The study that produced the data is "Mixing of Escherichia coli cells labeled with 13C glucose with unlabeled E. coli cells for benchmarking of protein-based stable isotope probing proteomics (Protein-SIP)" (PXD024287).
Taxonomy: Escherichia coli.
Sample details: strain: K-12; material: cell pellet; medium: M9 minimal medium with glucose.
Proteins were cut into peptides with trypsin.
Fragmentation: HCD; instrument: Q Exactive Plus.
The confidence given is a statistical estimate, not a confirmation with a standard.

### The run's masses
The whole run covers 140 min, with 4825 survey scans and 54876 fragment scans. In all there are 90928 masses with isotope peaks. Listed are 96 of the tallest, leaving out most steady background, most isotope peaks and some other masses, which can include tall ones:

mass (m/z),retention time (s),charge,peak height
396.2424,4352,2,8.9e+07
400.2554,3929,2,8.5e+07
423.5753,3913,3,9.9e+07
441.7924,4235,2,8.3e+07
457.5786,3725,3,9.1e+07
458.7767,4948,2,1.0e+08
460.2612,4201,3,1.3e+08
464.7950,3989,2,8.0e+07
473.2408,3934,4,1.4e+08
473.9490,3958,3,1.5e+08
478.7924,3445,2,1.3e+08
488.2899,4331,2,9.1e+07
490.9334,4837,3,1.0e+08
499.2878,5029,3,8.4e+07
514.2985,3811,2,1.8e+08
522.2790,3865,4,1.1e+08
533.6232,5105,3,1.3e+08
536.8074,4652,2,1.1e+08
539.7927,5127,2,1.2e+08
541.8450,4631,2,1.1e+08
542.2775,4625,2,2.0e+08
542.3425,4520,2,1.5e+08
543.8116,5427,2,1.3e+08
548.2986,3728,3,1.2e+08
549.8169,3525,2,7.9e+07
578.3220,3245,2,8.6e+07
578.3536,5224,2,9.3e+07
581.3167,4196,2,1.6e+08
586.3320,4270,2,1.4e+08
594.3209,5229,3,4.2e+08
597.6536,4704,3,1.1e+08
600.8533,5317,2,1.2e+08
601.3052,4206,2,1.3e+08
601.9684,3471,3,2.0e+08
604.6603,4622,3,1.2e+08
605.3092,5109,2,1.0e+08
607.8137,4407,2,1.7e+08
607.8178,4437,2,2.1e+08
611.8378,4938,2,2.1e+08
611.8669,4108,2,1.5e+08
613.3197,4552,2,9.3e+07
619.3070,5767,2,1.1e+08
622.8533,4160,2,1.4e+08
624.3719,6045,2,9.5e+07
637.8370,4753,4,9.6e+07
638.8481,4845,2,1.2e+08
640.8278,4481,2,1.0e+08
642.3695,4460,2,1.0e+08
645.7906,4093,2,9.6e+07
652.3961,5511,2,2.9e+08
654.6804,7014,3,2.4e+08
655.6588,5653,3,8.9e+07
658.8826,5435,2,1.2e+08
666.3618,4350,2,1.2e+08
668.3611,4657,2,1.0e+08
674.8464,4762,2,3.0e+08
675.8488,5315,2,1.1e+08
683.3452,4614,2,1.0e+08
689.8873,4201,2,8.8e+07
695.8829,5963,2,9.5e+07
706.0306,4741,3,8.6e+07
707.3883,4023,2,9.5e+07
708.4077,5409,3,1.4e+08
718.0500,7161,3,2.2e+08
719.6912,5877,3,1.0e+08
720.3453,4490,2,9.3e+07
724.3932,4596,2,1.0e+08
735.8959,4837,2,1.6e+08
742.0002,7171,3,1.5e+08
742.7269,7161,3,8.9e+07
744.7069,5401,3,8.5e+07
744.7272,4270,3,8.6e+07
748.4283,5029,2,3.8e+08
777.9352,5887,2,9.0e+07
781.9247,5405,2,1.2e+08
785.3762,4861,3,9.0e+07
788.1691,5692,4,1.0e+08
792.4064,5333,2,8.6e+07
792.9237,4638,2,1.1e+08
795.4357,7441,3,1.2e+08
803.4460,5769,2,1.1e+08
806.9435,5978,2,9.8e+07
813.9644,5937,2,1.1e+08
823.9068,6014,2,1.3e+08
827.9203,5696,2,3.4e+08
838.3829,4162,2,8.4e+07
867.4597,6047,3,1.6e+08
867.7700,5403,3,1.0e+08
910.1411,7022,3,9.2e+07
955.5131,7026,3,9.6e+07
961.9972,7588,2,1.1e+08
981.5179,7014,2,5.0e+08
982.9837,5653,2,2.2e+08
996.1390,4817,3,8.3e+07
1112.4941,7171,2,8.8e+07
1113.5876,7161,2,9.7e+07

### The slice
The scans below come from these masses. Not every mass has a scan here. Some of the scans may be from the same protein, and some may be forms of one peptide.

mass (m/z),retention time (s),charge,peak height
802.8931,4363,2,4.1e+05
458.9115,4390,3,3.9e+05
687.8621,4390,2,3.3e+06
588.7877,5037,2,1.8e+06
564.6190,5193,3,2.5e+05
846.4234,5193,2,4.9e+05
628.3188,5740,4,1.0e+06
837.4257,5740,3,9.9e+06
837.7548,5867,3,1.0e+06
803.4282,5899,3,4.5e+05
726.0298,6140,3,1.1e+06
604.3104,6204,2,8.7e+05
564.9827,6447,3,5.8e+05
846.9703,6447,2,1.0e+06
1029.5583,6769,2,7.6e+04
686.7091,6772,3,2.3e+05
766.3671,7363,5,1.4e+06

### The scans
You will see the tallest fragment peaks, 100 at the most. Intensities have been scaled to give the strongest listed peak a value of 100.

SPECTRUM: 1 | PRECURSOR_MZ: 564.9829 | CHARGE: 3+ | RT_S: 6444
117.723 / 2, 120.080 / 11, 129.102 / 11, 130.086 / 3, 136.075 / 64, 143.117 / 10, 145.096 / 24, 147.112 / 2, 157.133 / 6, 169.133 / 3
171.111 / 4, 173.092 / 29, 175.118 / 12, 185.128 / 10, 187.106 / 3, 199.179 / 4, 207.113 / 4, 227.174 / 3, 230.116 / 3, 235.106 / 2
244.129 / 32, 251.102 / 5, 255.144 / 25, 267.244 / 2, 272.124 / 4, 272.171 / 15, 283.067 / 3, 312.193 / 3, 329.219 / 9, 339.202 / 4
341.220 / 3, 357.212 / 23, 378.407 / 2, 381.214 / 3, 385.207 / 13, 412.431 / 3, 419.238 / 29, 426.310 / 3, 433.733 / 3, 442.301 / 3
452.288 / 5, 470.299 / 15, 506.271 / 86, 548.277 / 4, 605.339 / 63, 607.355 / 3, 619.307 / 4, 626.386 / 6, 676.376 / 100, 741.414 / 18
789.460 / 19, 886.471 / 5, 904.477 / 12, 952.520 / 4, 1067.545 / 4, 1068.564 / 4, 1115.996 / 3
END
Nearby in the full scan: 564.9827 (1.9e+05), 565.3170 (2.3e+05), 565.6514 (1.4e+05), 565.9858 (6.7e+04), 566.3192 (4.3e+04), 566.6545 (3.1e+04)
Ranked matches:
1. TAALIGVDYLAVSFPR (prob. 0.99)
Protein: Pyruvate kinase II (pykA, P21599)
Identified fragments: y1 = 175.12 | y2 = 272.17 | y3 = 419.24 | y4 = 506.27 | y5 = 605.34 | y6 = 676.38 | y7 = 789.46 | y8 = 952.52 | y9 = 1067.55 | b2 = 173.09 | b3 = 244.13 | b4 = 357.21 | b5 = 470.30 | b7 = 626.39 | b8 = 741.41 | b9 = 904.48 | y2-NH3 = 255.14 | b4-H2O = 339.20 | b5-H2O = 452.29 | b9-H2O = 886.47 | a2 = 145.10 | a4 = 329.22 | a5 = 442.30 | IG-CO internal = 143.12 | AL-CO internal = 157.13 | IG internal = 171.11 | AL internal = 185.13 | VS internal = 187.11 | LI-CO internal = 199.18 | SF-CO internal = 207.11 | LI internal = 227.17 | SF internal = 235.11 | GVD internal = 272.12 | IGVD internal = 385.21 | Imm-F = 120.08 | Imm-Y = 136.08

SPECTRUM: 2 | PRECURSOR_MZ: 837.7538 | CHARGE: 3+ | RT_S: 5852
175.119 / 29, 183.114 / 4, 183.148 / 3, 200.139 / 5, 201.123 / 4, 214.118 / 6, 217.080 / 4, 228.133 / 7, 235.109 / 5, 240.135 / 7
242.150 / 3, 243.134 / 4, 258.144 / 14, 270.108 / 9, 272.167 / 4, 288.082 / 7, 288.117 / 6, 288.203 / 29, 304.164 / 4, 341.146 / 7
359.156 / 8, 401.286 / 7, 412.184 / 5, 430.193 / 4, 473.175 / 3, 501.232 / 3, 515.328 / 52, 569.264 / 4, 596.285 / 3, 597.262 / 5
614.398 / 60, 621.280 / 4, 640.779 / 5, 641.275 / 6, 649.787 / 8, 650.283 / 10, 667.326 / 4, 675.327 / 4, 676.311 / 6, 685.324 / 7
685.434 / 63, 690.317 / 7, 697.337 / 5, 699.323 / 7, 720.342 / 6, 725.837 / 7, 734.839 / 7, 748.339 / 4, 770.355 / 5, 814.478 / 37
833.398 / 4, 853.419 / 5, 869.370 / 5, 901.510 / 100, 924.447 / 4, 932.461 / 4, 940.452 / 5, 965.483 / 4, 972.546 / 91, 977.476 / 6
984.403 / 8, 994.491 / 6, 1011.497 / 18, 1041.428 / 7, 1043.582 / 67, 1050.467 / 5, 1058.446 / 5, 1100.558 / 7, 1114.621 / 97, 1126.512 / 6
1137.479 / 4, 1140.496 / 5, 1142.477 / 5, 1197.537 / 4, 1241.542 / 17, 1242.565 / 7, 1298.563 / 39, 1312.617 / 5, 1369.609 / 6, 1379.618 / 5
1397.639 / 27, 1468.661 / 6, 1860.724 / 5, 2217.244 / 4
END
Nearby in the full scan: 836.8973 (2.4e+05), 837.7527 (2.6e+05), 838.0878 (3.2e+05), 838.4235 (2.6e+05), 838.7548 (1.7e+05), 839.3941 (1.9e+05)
Ranked matches:
1. GVTPVHFDSAN[Deamidated]DGVAAASEAVNLLR (prob. 0.99)
Protein: Pyruvate kinase II (pykA, P21599)
Identified fragments: y1 = 175.12 | y2 = 288.20 | y3 = 401.29 | y4 = 515.33 | y5 = 614.40 | y6 = 685.43 | y7 = 814.48 | y8 = 901.51 | y9 = 972.55 | y10 = 1043.58 | y11 = 1114.62 | b3 = 258.14 | b8 = 853.42 | b9 = 940.45 | b10 = 1011.50 | b11 = 1126.51 | b12 = 1241.54 | b12++ = 621.28 | b13 = 1298.56 | b13++ = 649.79 | b14 = 1397.64 | b14++ = 699.32 | b15 = 1468.66 | b15++ = 734.84 | b16++ = 770.36 | b3-H2O = 240.14 | b13-H2O++ = 640.78 | b13-NH3++ = 641.28 | b14-H2O = 1379.62 | b14-H2O++ = 690.32 | b15-H2O++ = 725.84 | VT-H2O internal = 183.11 | NL-CO internal = 200.14 | VT internal = 201.12 | VN internal = 214.12 | SE internal = 217.08 | NL internal = 228.13 | VAA internal = 242.15 | ASE-H2O internal = 270.11 | N[Deamidated]DG internal = 288.08 | ASE internal = 288.12 | AASE internal = 359.16 | PVHFD internal = 596.29 | b13++ isotope = 650.28

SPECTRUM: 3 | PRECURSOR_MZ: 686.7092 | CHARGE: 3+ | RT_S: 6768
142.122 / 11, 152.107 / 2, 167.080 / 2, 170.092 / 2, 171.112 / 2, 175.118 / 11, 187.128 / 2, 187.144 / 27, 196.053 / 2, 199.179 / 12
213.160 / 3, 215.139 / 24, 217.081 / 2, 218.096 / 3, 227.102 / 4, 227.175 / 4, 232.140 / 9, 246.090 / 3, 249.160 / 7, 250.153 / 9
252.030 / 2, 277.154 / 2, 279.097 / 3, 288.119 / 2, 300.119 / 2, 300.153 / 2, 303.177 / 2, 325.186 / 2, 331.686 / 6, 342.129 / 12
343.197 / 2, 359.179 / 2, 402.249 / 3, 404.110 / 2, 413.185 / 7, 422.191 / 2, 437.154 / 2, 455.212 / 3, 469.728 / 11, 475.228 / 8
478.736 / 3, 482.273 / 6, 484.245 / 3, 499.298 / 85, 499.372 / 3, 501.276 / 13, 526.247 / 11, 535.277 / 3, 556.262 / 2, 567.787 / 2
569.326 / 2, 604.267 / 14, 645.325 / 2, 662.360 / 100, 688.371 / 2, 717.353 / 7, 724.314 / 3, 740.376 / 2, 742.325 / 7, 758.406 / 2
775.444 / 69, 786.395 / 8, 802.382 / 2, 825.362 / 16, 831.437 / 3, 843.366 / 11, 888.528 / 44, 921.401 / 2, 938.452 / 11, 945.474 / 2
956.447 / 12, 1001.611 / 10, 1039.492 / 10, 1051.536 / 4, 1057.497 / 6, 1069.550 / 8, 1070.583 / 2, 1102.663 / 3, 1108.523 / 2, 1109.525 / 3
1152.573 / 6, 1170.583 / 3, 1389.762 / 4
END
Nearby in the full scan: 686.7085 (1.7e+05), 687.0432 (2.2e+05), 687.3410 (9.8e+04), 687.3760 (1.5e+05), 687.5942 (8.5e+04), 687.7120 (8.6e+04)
Ranked matches:
1. ITPEDLASETLLIYPVQR (prob. 0.99)
Protein: HTH-type transcriptional regulator MetR (metR, P0A9G0)
Identified fragments: y1 = 175.12 | y2 = 303.18 | y3 = 402.25 | y4 = 499.30 | y4++ = 250.15 | y5 = 662.36 | y5++ = 331.69 | y6 = 775.44 | y7 = 888.53 | y8 = 1001.61 | y9 = 1102.66 | y12 = 1389.76 | b2 = 215.14 | b5 = 556.26 | b7 = 740.38 | b9 = 956.45 | b10 = 1057.50 | b11 = 1170.58 | y4-NH3 = 482.27 | y5-NH3 = 645.33 | y6-NH3 = 758.41 | b9-H2O = 938.45 | b10-H2O = 1039.49 | b11-H2O = 1152.57 | a2 = 187.14 | LL-CO internal = 199.18 | SE internal = 217.08 | PE internal = 227.10 | LL internal = 227.18 | IY-CO internal = 249.16 | IY internal = 277.15 | ASE internal = 288.12 | DLA internal = 300.15 | PVQ internal = 325.19 | PED internal = 342.13 | PEDL internal = 455.21 | PEDLA internal = 526.25

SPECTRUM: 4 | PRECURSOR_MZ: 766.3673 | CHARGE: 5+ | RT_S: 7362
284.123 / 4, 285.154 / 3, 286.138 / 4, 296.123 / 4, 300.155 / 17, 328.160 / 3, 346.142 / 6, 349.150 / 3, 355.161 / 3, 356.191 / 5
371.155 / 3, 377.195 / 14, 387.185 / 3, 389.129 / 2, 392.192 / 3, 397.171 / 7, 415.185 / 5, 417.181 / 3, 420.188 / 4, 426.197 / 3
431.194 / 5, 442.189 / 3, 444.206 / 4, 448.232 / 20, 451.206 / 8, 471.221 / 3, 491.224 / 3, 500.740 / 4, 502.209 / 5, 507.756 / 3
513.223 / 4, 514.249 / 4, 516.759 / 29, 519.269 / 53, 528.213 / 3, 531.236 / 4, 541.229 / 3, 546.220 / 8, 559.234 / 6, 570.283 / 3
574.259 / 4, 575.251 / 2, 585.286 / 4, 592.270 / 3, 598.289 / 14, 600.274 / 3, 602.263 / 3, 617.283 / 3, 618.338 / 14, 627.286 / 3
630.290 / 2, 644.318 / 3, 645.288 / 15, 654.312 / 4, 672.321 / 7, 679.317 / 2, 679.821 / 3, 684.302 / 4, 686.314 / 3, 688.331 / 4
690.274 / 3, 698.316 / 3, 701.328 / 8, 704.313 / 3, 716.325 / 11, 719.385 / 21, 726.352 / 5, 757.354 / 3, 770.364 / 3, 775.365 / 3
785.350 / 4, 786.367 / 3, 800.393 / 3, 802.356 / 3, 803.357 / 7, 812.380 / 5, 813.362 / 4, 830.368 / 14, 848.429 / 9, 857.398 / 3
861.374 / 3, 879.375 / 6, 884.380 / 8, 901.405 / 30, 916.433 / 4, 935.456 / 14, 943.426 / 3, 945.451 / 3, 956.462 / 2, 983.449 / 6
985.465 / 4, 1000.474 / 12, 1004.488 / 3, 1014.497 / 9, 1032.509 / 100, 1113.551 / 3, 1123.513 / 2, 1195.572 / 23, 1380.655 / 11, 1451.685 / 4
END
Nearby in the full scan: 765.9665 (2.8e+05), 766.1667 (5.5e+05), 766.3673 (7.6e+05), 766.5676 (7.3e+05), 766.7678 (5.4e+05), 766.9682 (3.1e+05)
Ranked matches:
1. AEVMDVANAVLDGTDAVMLSAETAAGQYPSETVAAMAR as its M+2 isotope (prob. 0.99)
Protein: Pyruvate kinase II (pykA, P21599)
Identified fragments: y3 = 377.20 | y4 = 448.23 | y5 = 519.27 | y6 = 618.34 | y7 = 719.39 | y8 = 848.43 | y9 = 935.46 | y10 = 1032.51 | y10++ = 516.76 | y11 = 1195.57 | y11++ = 598.29 | y13 = 1380.66 | y14 = 1451.69 | y14++ = 726.35 | b3 = 300.16 | b4 = 431.19 | b5 = 546.22 | b6 = 645.29 | b7 = 716.33 | b8 = 830.37 | b9 = 901.41 | b10 = 1000.47 | b11 = 1113.55 | y10-H2O = 1014.50 | y10-H2O++ = 507.76 | b5-H2O = 528.21 | b7-H2O = 698.32 | b9-NH3 = 884.38 | b10-NH3 = 983.45 | a7 = 688.33 | VAN internal = 285.15 | DVA internal = 286.14 | AAGQ internal = 328.16 | VMD internal = 346.14 | GQY internal = 349.15 | VANA internal = 356.19 | LDGT internal = 387.19 | DGTD internal = 389.13 | MDVA internal = 417.18 | AGQY internal = 420.19 | PSETV internal = 514.25 | PSETVA internal = 585.29

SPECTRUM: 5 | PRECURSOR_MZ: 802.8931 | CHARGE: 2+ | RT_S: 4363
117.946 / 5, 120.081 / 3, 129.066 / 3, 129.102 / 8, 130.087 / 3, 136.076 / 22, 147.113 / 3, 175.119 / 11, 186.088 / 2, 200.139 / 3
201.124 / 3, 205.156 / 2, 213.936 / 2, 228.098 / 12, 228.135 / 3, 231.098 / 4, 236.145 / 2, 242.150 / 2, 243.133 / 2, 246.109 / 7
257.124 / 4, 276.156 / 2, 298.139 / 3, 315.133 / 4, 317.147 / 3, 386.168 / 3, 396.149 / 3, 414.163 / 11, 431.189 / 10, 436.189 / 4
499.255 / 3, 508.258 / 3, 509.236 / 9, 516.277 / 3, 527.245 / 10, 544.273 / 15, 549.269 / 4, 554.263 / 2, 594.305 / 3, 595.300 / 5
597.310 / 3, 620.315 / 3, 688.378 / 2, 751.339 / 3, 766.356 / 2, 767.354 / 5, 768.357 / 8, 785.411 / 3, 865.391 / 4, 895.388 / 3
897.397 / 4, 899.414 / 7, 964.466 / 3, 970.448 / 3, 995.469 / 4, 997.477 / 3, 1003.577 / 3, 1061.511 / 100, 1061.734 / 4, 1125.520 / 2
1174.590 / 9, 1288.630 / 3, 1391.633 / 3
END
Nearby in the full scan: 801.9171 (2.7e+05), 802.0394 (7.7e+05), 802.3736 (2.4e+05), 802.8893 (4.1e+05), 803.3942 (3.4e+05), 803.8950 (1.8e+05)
Ranked matches:
1. SSAANIPVNMALC[Carbamidomethyl]EK (prob. 0.99)
Protein: Serine/threonine transporter SstT (sstT, P0AGE5)
Identified fragments: y1 = 147.11 | y2 = 276.16 | y3 = 436.19 | y4 = 549.27 | y5 = 620.32 | y6 = 751.34 | y7 = 865.39 | y8 = 964.47 | y9 = 1061.51 | y10 = 1174.59 | y11 = 1288.63 | b3 = 246.11 | b4 = 317.15 | b5 = 431.19 | b6 = 544.27 | y1-H2O = 129.10 | y1-NH3 = 130.09 | b3-H2O = 228.10 | b5-NH3 = 414.16 | b6-NH3 = 527.25 | a6 = 516.28 | AN internal = 186.09 | NI-CO internal = 200.14 | NI internal = 228.14 | AAN internal = 257.12

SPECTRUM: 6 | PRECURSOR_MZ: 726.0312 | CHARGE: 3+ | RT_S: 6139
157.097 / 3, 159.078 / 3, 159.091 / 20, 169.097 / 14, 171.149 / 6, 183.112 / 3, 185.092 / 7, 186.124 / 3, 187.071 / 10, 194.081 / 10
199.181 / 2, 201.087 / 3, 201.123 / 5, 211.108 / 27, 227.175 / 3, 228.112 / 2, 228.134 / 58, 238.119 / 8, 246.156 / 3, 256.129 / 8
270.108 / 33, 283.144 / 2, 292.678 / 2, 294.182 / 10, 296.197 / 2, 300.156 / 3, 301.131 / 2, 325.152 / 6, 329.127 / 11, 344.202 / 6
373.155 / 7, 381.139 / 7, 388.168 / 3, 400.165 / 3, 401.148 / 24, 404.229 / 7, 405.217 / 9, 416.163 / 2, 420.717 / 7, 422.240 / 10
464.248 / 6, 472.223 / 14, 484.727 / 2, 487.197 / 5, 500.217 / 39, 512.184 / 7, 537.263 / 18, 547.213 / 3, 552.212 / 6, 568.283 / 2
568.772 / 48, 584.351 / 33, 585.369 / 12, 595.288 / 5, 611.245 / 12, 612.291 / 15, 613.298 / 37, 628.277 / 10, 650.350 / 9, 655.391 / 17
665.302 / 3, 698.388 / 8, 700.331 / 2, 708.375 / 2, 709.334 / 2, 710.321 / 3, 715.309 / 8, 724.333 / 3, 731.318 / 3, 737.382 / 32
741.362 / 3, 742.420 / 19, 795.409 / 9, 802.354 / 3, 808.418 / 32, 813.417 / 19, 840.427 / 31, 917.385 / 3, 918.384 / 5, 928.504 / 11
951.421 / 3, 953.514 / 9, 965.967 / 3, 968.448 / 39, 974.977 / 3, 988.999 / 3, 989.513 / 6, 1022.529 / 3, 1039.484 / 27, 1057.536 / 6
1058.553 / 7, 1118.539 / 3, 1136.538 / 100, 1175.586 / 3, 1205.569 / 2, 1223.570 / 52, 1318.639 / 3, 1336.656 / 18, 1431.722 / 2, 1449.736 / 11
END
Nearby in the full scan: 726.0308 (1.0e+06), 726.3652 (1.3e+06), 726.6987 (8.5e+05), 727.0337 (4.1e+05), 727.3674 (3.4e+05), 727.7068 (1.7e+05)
Ranked matches:
1. VQPGDMVLLSPAC[Carbamidomethyl]ASLDQFK (prob. 0.99)
Protein: UDP-N-acetylmuramoylalanine--D-glutamate ligase (murD, Q8X9Y9)
Identified fragments: y2 = 294.18 | y3 = 422.24 | y4 = 537.26 | y5 = 650.35 | y6 = 737.38 | y7 = 808.42 | y8 = 968.45 | y8++ = 484.73 | y9 = 1039.48 | y10 = 1136.54 | y10++ = 568.77 | y11 = 1223.57 | y11++ = 612.29 | y12 = 1336.66 | y13 = 1449.74 | y18++ = 974.98 | b2 = 228.13 | b6 = 628.28 | b8 = 840.43 | b9 = 953.51 | y3-H2O = 404.23 | y3-NH3 = 405.22 | y8-NH3 = 951.42 | y11-H2O = 1205.57 | y12-H2O = 1318.64 | y13-H2O = 1431.72 | y18-H2O++ = 965.97 | b2-NH3 = 211.11 | b6-NH3 = 611.25 | b7-H2O = 709.33 | b7-NH3 = 710.32 | b10-H2O = 1022.53 | SP-CO internal = 157.10 | AS internal = 159.08 | PA internal = 169.10 | LS-H2O internal = 183.11 | SP internal = 185.09 | LL-CO internal = 199.18 | LS internal = 201.12 | LL internal = 227.18 | SPA-H2O internal = 238.12 | SPA internal = 256.13 | PGD internal = 270.11 | PAC[Carbamidomethyl] internal = 329.13 | MVL internal = 344.20 | PAC[Carbamidomethyl]A internal = 400.17 | PGDM internal = 401.15 | PAC[Carbamidomethyl]AS internal = 487.20 | PGDMV internal = 500.22 | PGDMVL internal = 613.30

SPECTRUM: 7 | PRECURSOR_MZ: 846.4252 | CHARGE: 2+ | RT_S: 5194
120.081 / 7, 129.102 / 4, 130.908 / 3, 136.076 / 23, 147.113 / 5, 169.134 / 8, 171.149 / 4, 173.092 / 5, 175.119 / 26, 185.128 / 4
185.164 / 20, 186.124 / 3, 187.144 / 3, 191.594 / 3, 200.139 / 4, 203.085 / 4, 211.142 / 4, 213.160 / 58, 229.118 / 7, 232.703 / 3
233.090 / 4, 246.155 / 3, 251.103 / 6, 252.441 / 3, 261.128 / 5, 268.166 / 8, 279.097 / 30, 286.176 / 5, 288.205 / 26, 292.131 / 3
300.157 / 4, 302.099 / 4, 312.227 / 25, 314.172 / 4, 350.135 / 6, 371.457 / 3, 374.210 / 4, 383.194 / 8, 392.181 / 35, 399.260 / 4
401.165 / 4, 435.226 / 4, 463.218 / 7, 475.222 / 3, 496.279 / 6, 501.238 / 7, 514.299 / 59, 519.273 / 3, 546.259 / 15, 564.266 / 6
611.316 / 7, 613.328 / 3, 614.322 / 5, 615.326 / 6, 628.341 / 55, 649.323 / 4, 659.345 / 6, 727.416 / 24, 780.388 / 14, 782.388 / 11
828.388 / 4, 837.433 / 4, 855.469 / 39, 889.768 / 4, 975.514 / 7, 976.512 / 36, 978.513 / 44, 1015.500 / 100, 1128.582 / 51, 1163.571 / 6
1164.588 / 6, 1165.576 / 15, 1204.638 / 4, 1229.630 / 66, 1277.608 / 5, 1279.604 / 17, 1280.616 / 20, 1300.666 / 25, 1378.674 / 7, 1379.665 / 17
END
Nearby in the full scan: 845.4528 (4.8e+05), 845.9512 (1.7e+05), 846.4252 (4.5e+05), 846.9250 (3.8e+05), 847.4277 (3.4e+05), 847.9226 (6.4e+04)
Ranked matches:
1. YDLATLC[Carbamidomethyl]QVNPELR (prob. 0.99)
Protein: Ribosomal RNA large subunit methyltransferase F (rlmF, P75782)
Identified fragments: y1 = 175.12 | y2 = 288.21 | y4 = 514.30 | y5 = 628.34 | y6 = 727.42 | y7 = 855.47 | y8 = 1015.50 | y9 = 1128.58 | y10 = 1229.63 | y11 = 1300.67 | b2 = 279.10 | b3 = 392.18 | b4 = 463.22 | b5 = 564.27 | y5-NH3 = 611.32 | b5-H2O = 546.26 | b6-H2O = 659.35 | a2 = 251.10 | a4 = 435.23 | AT internal = 173.09 | LA internal = 185.13 | DL internal = 229.12 | LAT-H2O internal = 268.17 | LAT internal = 286.18 | DLA internal = 300.16 | LATL internal = 399.26 | Imm-Y = 136.08

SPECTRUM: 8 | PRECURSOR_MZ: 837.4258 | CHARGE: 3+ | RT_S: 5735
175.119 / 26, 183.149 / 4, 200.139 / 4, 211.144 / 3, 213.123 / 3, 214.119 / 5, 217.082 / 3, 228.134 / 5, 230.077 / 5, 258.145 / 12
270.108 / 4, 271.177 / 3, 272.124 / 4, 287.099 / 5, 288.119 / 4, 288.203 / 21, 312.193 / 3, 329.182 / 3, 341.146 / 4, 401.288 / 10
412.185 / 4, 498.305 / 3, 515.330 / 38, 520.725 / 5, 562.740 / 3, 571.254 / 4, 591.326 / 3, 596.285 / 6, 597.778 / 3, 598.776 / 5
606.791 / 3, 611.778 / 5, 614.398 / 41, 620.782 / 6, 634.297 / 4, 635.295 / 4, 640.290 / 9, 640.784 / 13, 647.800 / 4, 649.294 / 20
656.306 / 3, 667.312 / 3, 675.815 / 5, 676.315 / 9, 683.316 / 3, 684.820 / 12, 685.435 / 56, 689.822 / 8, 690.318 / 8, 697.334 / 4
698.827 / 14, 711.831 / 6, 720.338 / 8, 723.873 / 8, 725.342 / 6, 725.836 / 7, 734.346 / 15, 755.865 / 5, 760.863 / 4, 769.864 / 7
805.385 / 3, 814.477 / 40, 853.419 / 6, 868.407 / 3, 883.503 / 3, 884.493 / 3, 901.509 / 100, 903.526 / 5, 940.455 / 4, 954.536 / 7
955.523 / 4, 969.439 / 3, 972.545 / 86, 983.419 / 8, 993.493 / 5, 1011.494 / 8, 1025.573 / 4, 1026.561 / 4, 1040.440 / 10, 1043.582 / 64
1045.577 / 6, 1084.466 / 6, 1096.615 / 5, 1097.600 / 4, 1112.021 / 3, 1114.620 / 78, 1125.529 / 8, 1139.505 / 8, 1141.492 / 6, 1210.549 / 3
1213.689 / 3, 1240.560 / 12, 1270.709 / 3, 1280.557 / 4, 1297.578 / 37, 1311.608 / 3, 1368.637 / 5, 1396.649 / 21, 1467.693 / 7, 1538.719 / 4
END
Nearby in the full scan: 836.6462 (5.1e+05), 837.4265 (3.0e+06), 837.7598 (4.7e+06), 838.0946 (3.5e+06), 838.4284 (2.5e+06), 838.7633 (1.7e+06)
Relative to scan 2, this peptide measures about 0.98 Da lighter. Recurring here: scan 2's y4, y5, y6, y7, y8, y9, y10 and y11. Moved by the same mass, divided by the ion's charge: that scan's b11 to 1125.53, b12 to 1240.56, b12++ to 620.78, b13 to 1297.58, b13++ to 649.29.
Ranked matches:
1. GVTPVHFDSANDGVAAASEAVNLLR (prob. 0.99)
Protein: Pyruvate kinase II (pykA, P21599)
Identified fragments: y1 = 175.12 | y2 = 288.20 | y3 = 401.29 | y4 = 515.33 | y5 = 614.40 | y6 = 685.44 | y7 = 814.48 | y8 = 901.51 | y9 = 972.55 | y10 = 1043.58 | y11 = 1114.62 | y12 = 1213.69 | y13 = 1270.71 | b3 = 258.15 | b6 = 591.33 | b8 = 853.42 | b9 = 940.46 | b10 = 1011.49 | b11 = 1125.53 | b12 = 1240.56 | b12++ = 620.78 | b13 = 1297.58 | b13++ = 649.29 | b14 = 1396.65 | b14++ = 698.83 | b15 = 1467.69 | b15++ = 734.35 | b16 = 1538.72 | b16++ = 769.86 | b17++ = 805.39 | y2-NH3 = 271.18 | y4-NH3 = 498.31 | y8-H2O = 883.50 | y9-H2O = 954.54 | y9-NH3 = 955.52 | y10-H2O = 1025.57 | y10-NH3 = 1026.56 | y11-H2O = 1096.62 | y11-NH3 = 1097.60 | b12-H2O++ = 611.78 | b13-NH3 = 1280.56 | b13-H2O++ = 640.29 | b13-NH3++ = 640.78 | b14-H2O++ = 689.82 | b14-NH3++ = 690.32 | b15-H2O++ = 725.34 | b15-NH3++ = 725.84 | b16-H2O++ = 760.86 | NL-CO internal = 200.14 | VN internal = 214.12 | SE internal = 217.08 | NL internal = 228.13 | ND internal = 230.08 | ASE-H2O internal = 270.11 | DGV internal = 272.12 | NDG internal = 287.10 | ASE internal = 288.12 | PVHFD internal = 596.29 | PVHFDS internal = 683.32

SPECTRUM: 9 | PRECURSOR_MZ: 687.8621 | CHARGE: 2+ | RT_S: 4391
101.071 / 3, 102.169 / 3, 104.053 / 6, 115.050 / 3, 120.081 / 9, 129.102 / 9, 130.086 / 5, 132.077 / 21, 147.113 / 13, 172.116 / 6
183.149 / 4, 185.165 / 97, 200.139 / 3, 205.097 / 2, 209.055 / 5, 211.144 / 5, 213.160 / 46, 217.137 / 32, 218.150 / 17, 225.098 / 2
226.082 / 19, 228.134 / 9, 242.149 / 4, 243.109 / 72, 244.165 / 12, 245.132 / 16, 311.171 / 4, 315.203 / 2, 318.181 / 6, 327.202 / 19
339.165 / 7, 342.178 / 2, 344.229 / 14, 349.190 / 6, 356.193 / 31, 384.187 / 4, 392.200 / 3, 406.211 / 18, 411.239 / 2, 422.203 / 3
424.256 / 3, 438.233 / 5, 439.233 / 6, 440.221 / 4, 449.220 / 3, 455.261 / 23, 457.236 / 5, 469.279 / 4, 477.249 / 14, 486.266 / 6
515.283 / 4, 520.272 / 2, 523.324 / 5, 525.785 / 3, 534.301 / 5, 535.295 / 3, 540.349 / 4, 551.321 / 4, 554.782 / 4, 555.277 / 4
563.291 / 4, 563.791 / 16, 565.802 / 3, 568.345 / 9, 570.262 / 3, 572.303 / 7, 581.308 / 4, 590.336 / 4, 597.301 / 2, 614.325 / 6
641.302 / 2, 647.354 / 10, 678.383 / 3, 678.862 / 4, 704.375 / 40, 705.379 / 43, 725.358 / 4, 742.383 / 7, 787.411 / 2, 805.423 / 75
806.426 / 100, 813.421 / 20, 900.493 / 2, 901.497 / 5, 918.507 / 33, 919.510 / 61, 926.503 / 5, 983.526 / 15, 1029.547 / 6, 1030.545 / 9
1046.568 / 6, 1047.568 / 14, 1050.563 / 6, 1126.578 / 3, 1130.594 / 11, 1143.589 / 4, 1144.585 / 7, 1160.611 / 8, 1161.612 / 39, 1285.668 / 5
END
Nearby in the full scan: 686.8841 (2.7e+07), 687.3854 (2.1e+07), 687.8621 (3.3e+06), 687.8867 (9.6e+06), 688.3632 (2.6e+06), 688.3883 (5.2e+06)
Ranked matches:
1. MLFGLAQQGNAPK (prob. 0.90)
Protein: Aromatic amino acid transport protein AroP (aroP, Q8X968)
Identified fragments: y1 = 147.11 | y2 = 244.17 | y3 = 315.20 | y5 = 486.27 | y6 = 614.33 | y7 = 742.38 | y8 = 813.42 | y9 = 926.50 | y10 = 983.53 | y11 = 1130.59 | y11++ = 565.80 | b2 = 245.13 | b3 = 392.20 | b4 = 449.22 | y1-H2O = 129.10 | y1-NH3 = 130.09 | y6-NH3 = 597.30 | y7-NH3 = 725.36 | a2 = 217.14 | p-H2O++ = 678.86 | Imm-Q = 101.07 | Imm-M = 104.05 | Imm-F = 120.08
Apparently also in the isolation window: VINQLTGGLAGMAK [z=2] - b2 = 213.16 | y2 = 218.15 | b3 = 327.20 | y3 = 349.19 | y4 = 406.21 | b4 = 455.26 | y5 = 477.25 | b5 = 568.35 | y6 = 590.34 | y7 = 647.35 | y8 = 704.38 | y9 = 805.42 | y10 = 918.51 | y11 = 1046.57 | y12 = 1160.61

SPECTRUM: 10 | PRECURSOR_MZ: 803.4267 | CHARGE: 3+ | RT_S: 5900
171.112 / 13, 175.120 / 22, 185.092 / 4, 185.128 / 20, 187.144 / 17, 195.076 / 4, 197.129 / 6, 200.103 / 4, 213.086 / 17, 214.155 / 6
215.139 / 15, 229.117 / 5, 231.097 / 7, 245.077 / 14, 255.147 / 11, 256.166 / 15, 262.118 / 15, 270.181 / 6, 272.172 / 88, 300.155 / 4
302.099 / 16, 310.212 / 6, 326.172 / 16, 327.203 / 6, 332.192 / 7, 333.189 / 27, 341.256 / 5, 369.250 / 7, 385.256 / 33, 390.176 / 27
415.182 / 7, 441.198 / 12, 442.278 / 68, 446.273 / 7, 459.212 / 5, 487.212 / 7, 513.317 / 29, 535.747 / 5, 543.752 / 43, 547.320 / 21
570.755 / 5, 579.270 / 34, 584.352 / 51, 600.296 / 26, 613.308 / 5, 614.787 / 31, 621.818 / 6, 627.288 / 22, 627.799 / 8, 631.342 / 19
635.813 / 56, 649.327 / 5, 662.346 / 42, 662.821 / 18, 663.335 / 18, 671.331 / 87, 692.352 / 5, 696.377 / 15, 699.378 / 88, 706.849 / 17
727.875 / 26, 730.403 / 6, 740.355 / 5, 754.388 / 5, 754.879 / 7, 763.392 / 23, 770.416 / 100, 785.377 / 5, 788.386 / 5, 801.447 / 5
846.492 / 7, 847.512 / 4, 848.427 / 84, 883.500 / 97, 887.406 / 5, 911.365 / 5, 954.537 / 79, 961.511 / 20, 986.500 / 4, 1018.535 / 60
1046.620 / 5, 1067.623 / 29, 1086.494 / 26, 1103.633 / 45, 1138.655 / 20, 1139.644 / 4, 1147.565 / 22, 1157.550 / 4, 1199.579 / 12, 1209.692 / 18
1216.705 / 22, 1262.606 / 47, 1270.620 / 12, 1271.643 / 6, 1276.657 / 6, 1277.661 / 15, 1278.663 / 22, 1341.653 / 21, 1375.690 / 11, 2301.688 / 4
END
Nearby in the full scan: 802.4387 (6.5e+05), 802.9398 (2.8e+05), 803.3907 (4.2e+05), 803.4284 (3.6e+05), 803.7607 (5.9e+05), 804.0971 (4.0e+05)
Ranked matches:
1. LSGQHNYTNALAALALADAAGLPR (prob. 0.99)
Protein: UDP-N-acetylmuramoylalanine--D-glutamate ligase (murD, Q8X9Y9)
Identified fragments: y1 = 175.12 | y2 = 272.17 | y3 = 385.26 | y4 = 442.28 | y5 = 513.32 | y6 = 584.35 | y7 = 699.38 | y8 = 770.42 | y9 = 883.50 | y10 = 954.54 | y11 = 1067.62 | y12 = 1138.66 | y13 = 1209.69 | b10 = 1086.49 | b10++ = 543.75 | b11 = 1199.58 | b11++ = 600.30 | b12 = 1270.62 | b12++ = 635.81 | b13 = 1341.65 | b13++ = 671.33 | b14++ = 727.88 | b15++ = 763.39 | y2-NH3 = 255.15 | b13-NH3++ = 662.82 | b15-H2O++ = 754.39 | b15-NH3++ = 754.88 | GL internal = 171.11 | AL internal = 185.13 | AAG internal = 200.10 | ALA internal = 256.17 | LAD internal = 300.16 | ALAA internal = 327.20 | LAAL internal = 369.25
Apparently also in the isolation window: ETIDEGLWDTLSAR [z=2] - b2 = 231.10 | y3 = 333.19 | y4 = 446.27 | b4 = 459.21 | y5 = 547.32 | y6 = 662.35 | y7 = 848.43 | y8 = 961.51 | y9 = 1018.54 | y11 = 1262.61 | y12 = 1375.69

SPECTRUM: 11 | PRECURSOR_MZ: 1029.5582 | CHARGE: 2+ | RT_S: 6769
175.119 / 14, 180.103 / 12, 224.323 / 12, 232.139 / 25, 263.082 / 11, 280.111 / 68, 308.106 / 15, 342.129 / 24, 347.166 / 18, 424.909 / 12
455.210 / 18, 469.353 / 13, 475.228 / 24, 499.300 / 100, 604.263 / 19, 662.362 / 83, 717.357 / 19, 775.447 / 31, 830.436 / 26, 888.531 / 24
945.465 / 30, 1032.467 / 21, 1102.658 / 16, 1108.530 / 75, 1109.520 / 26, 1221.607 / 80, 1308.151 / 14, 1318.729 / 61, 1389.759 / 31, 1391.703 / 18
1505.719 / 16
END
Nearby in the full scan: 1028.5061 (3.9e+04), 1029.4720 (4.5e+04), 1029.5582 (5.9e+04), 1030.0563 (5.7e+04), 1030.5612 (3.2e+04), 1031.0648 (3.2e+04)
Same neutral mass as scan 3, in a different charge state and at about the same time. Recurring here: that scan's y1, y4, y5, y6, y7, y9 and y12.
Ranked matches:
1. ITPEDLASETLLIYPVQR (prob. 0.90)
Protein: HTH-type transcriptional regulator MetR (metR, P0A9G0)
Identified fragments: y1 = 175.12 | y4 = 499.30 | y5 = 662.36 | y6 = 775.45 | y7 = 888.53 | y9 = 1102.66 | y11 = 1318.73 | y12 = 1389.76 | PED internal = 342.13 | PEDL internal = 455.21

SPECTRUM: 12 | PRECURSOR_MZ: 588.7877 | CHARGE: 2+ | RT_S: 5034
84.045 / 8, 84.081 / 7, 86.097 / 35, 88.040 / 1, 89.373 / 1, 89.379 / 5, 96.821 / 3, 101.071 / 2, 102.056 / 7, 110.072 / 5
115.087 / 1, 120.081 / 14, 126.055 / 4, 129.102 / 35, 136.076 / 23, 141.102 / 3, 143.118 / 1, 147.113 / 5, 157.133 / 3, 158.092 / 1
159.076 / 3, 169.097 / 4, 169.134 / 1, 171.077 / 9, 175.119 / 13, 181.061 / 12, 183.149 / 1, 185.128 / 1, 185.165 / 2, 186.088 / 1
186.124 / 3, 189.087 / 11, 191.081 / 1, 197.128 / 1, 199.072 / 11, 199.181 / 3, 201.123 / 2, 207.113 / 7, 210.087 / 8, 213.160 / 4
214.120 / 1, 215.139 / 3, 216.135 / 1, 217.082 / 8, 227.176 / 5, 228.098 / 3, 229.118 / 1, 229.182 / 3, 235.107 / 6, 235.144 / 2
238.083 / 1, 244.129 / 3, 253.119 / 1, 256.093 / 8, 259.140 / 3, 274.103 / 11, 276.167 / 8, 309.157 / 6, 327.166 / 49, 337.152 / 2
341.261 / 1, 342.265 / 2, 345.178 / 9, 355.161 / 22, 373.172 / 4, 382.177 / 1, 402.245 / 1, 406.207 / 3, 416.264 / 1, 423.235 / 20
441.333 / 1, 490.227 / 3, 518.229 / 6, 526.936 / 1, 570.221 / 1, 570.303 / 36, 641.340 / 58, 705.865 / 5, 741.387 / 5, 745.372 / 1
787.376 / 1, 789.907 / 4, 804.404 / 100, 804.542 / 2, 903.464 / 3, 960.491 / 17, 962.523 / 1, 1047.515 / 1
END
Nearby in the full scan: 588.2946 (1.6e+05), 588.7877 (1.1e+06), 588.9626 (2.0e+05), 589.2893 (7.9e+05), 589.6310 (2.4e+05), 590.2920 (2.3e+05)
Ranked matches:
1. ESGVYAFFTR (prob. 0.99)
Protein: Serine/threonine transporter SstT (sstT, P0AGE5)
Identified fragments: y1 = 175.12 | y2 = 276.17 | y3 = 423.24 | y4 = 570.30 | y5 = 641.34 | y6 = 804.40 | y7 = 903.46 | y8 = 960.49 | y9 = 1047.52 | b2 = 217.08 | b3 = 274.10 | b4 = 373.17 | y1-NH3 = 158.09 | y2-NH3 = 259.14 | y3-NH3 = 406.21 | y6-NH3 = 787.38 | b2-H2O = 199.07 | b3-H2O = 256.09 | b4-H2O = 355.16 | b5-H2O = 518.23 | a1 = 102.06 | a2 = 189.09 | a4 = 345.18 | YA-CO internal = 207.11 | YA internal = 235.11 | SGV internal = 244.13 | YAF internal = 382.18 | Imm-E-H2O = 84.05 | Imm-F = 120.08 | Imm-Y = 136.08

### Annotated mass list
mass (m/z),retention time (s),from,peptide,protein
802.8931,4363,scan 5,SSAANIPVNMALC[Carbamidomethyl]EK,sstT
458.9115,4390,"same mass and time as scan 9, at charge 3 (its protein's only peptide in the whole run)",MLFGLAQQGNAPK,aroP (rests on one peptide)
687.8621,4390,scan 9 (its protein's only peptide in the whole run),MLFGLAQQGNAPK,aroP (rests on one peptide)
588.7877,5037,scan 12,ESGVYAFFTR,sstT
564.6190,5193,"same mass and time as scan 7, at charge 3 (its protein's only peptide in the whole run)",YDLATLC[Carbamidomethyl]QVNPELR,rlmF (rests on one peptide)
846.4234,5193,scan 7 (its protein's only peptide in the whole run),YDLATLC[Carbamidomethyl]QVNPELR,rlmF (rests on one peptide)
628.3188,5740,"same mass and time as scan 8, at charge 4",GVTPVHFDSANDGVAAASEAVNLLR,pykA
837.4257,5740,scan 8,GVTPVHFDSANDGVAAASEAVNLLR,pykA
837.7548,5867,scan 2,GVTPVHFDSAN[Deamidated]DGVAAASEAVNLLR,pykA
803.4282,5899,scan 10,LSGQHNYTNALAALALADAAGLPR,murD
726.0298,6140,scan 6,VQPGDMVLLSPAC[Carbamidomethyl]ASLDQFK,murD
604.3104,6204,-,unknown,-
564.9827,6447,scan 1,TAALIGVDYLAVSFPR,pykA
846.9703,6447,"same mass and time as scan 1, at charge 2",TAALIGVDYLAVSFPR,pykA
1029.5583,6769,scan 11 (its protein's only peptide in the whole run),ITPEDLASETLLIYPVQR,metR (rests on one peptide)
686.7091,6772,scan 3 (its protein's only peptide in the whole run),ITPEDLASETLLIYPVQR,metR (rests on one peptide)
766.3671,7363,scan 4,AEVMDVANAVLDGTDAVMLSAETAAGQYPSETVAAMAR as its M+2 isotope,pykA

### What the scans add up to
- Scans 1, 2, 4 and 8: 3 peptides of Pyruvate kinase II (pykA, P21599). These scans cover residues 184-199, 299-336 and 422-446 of its 480 residues.
- Scans 5 and 12: 2 peptides of Serine/threonine transporter SstT (sstT, P0AGE5). These scans cover residues 256-280 of its 414 residues.
- Scans 6 and 10: 2 peptides of UDP-N-acetylmuramoylalanine--D-glutamate ligase (murD, Q8X9Y9). These scans cover residues 264-287 and 402-421 of its 438 residues.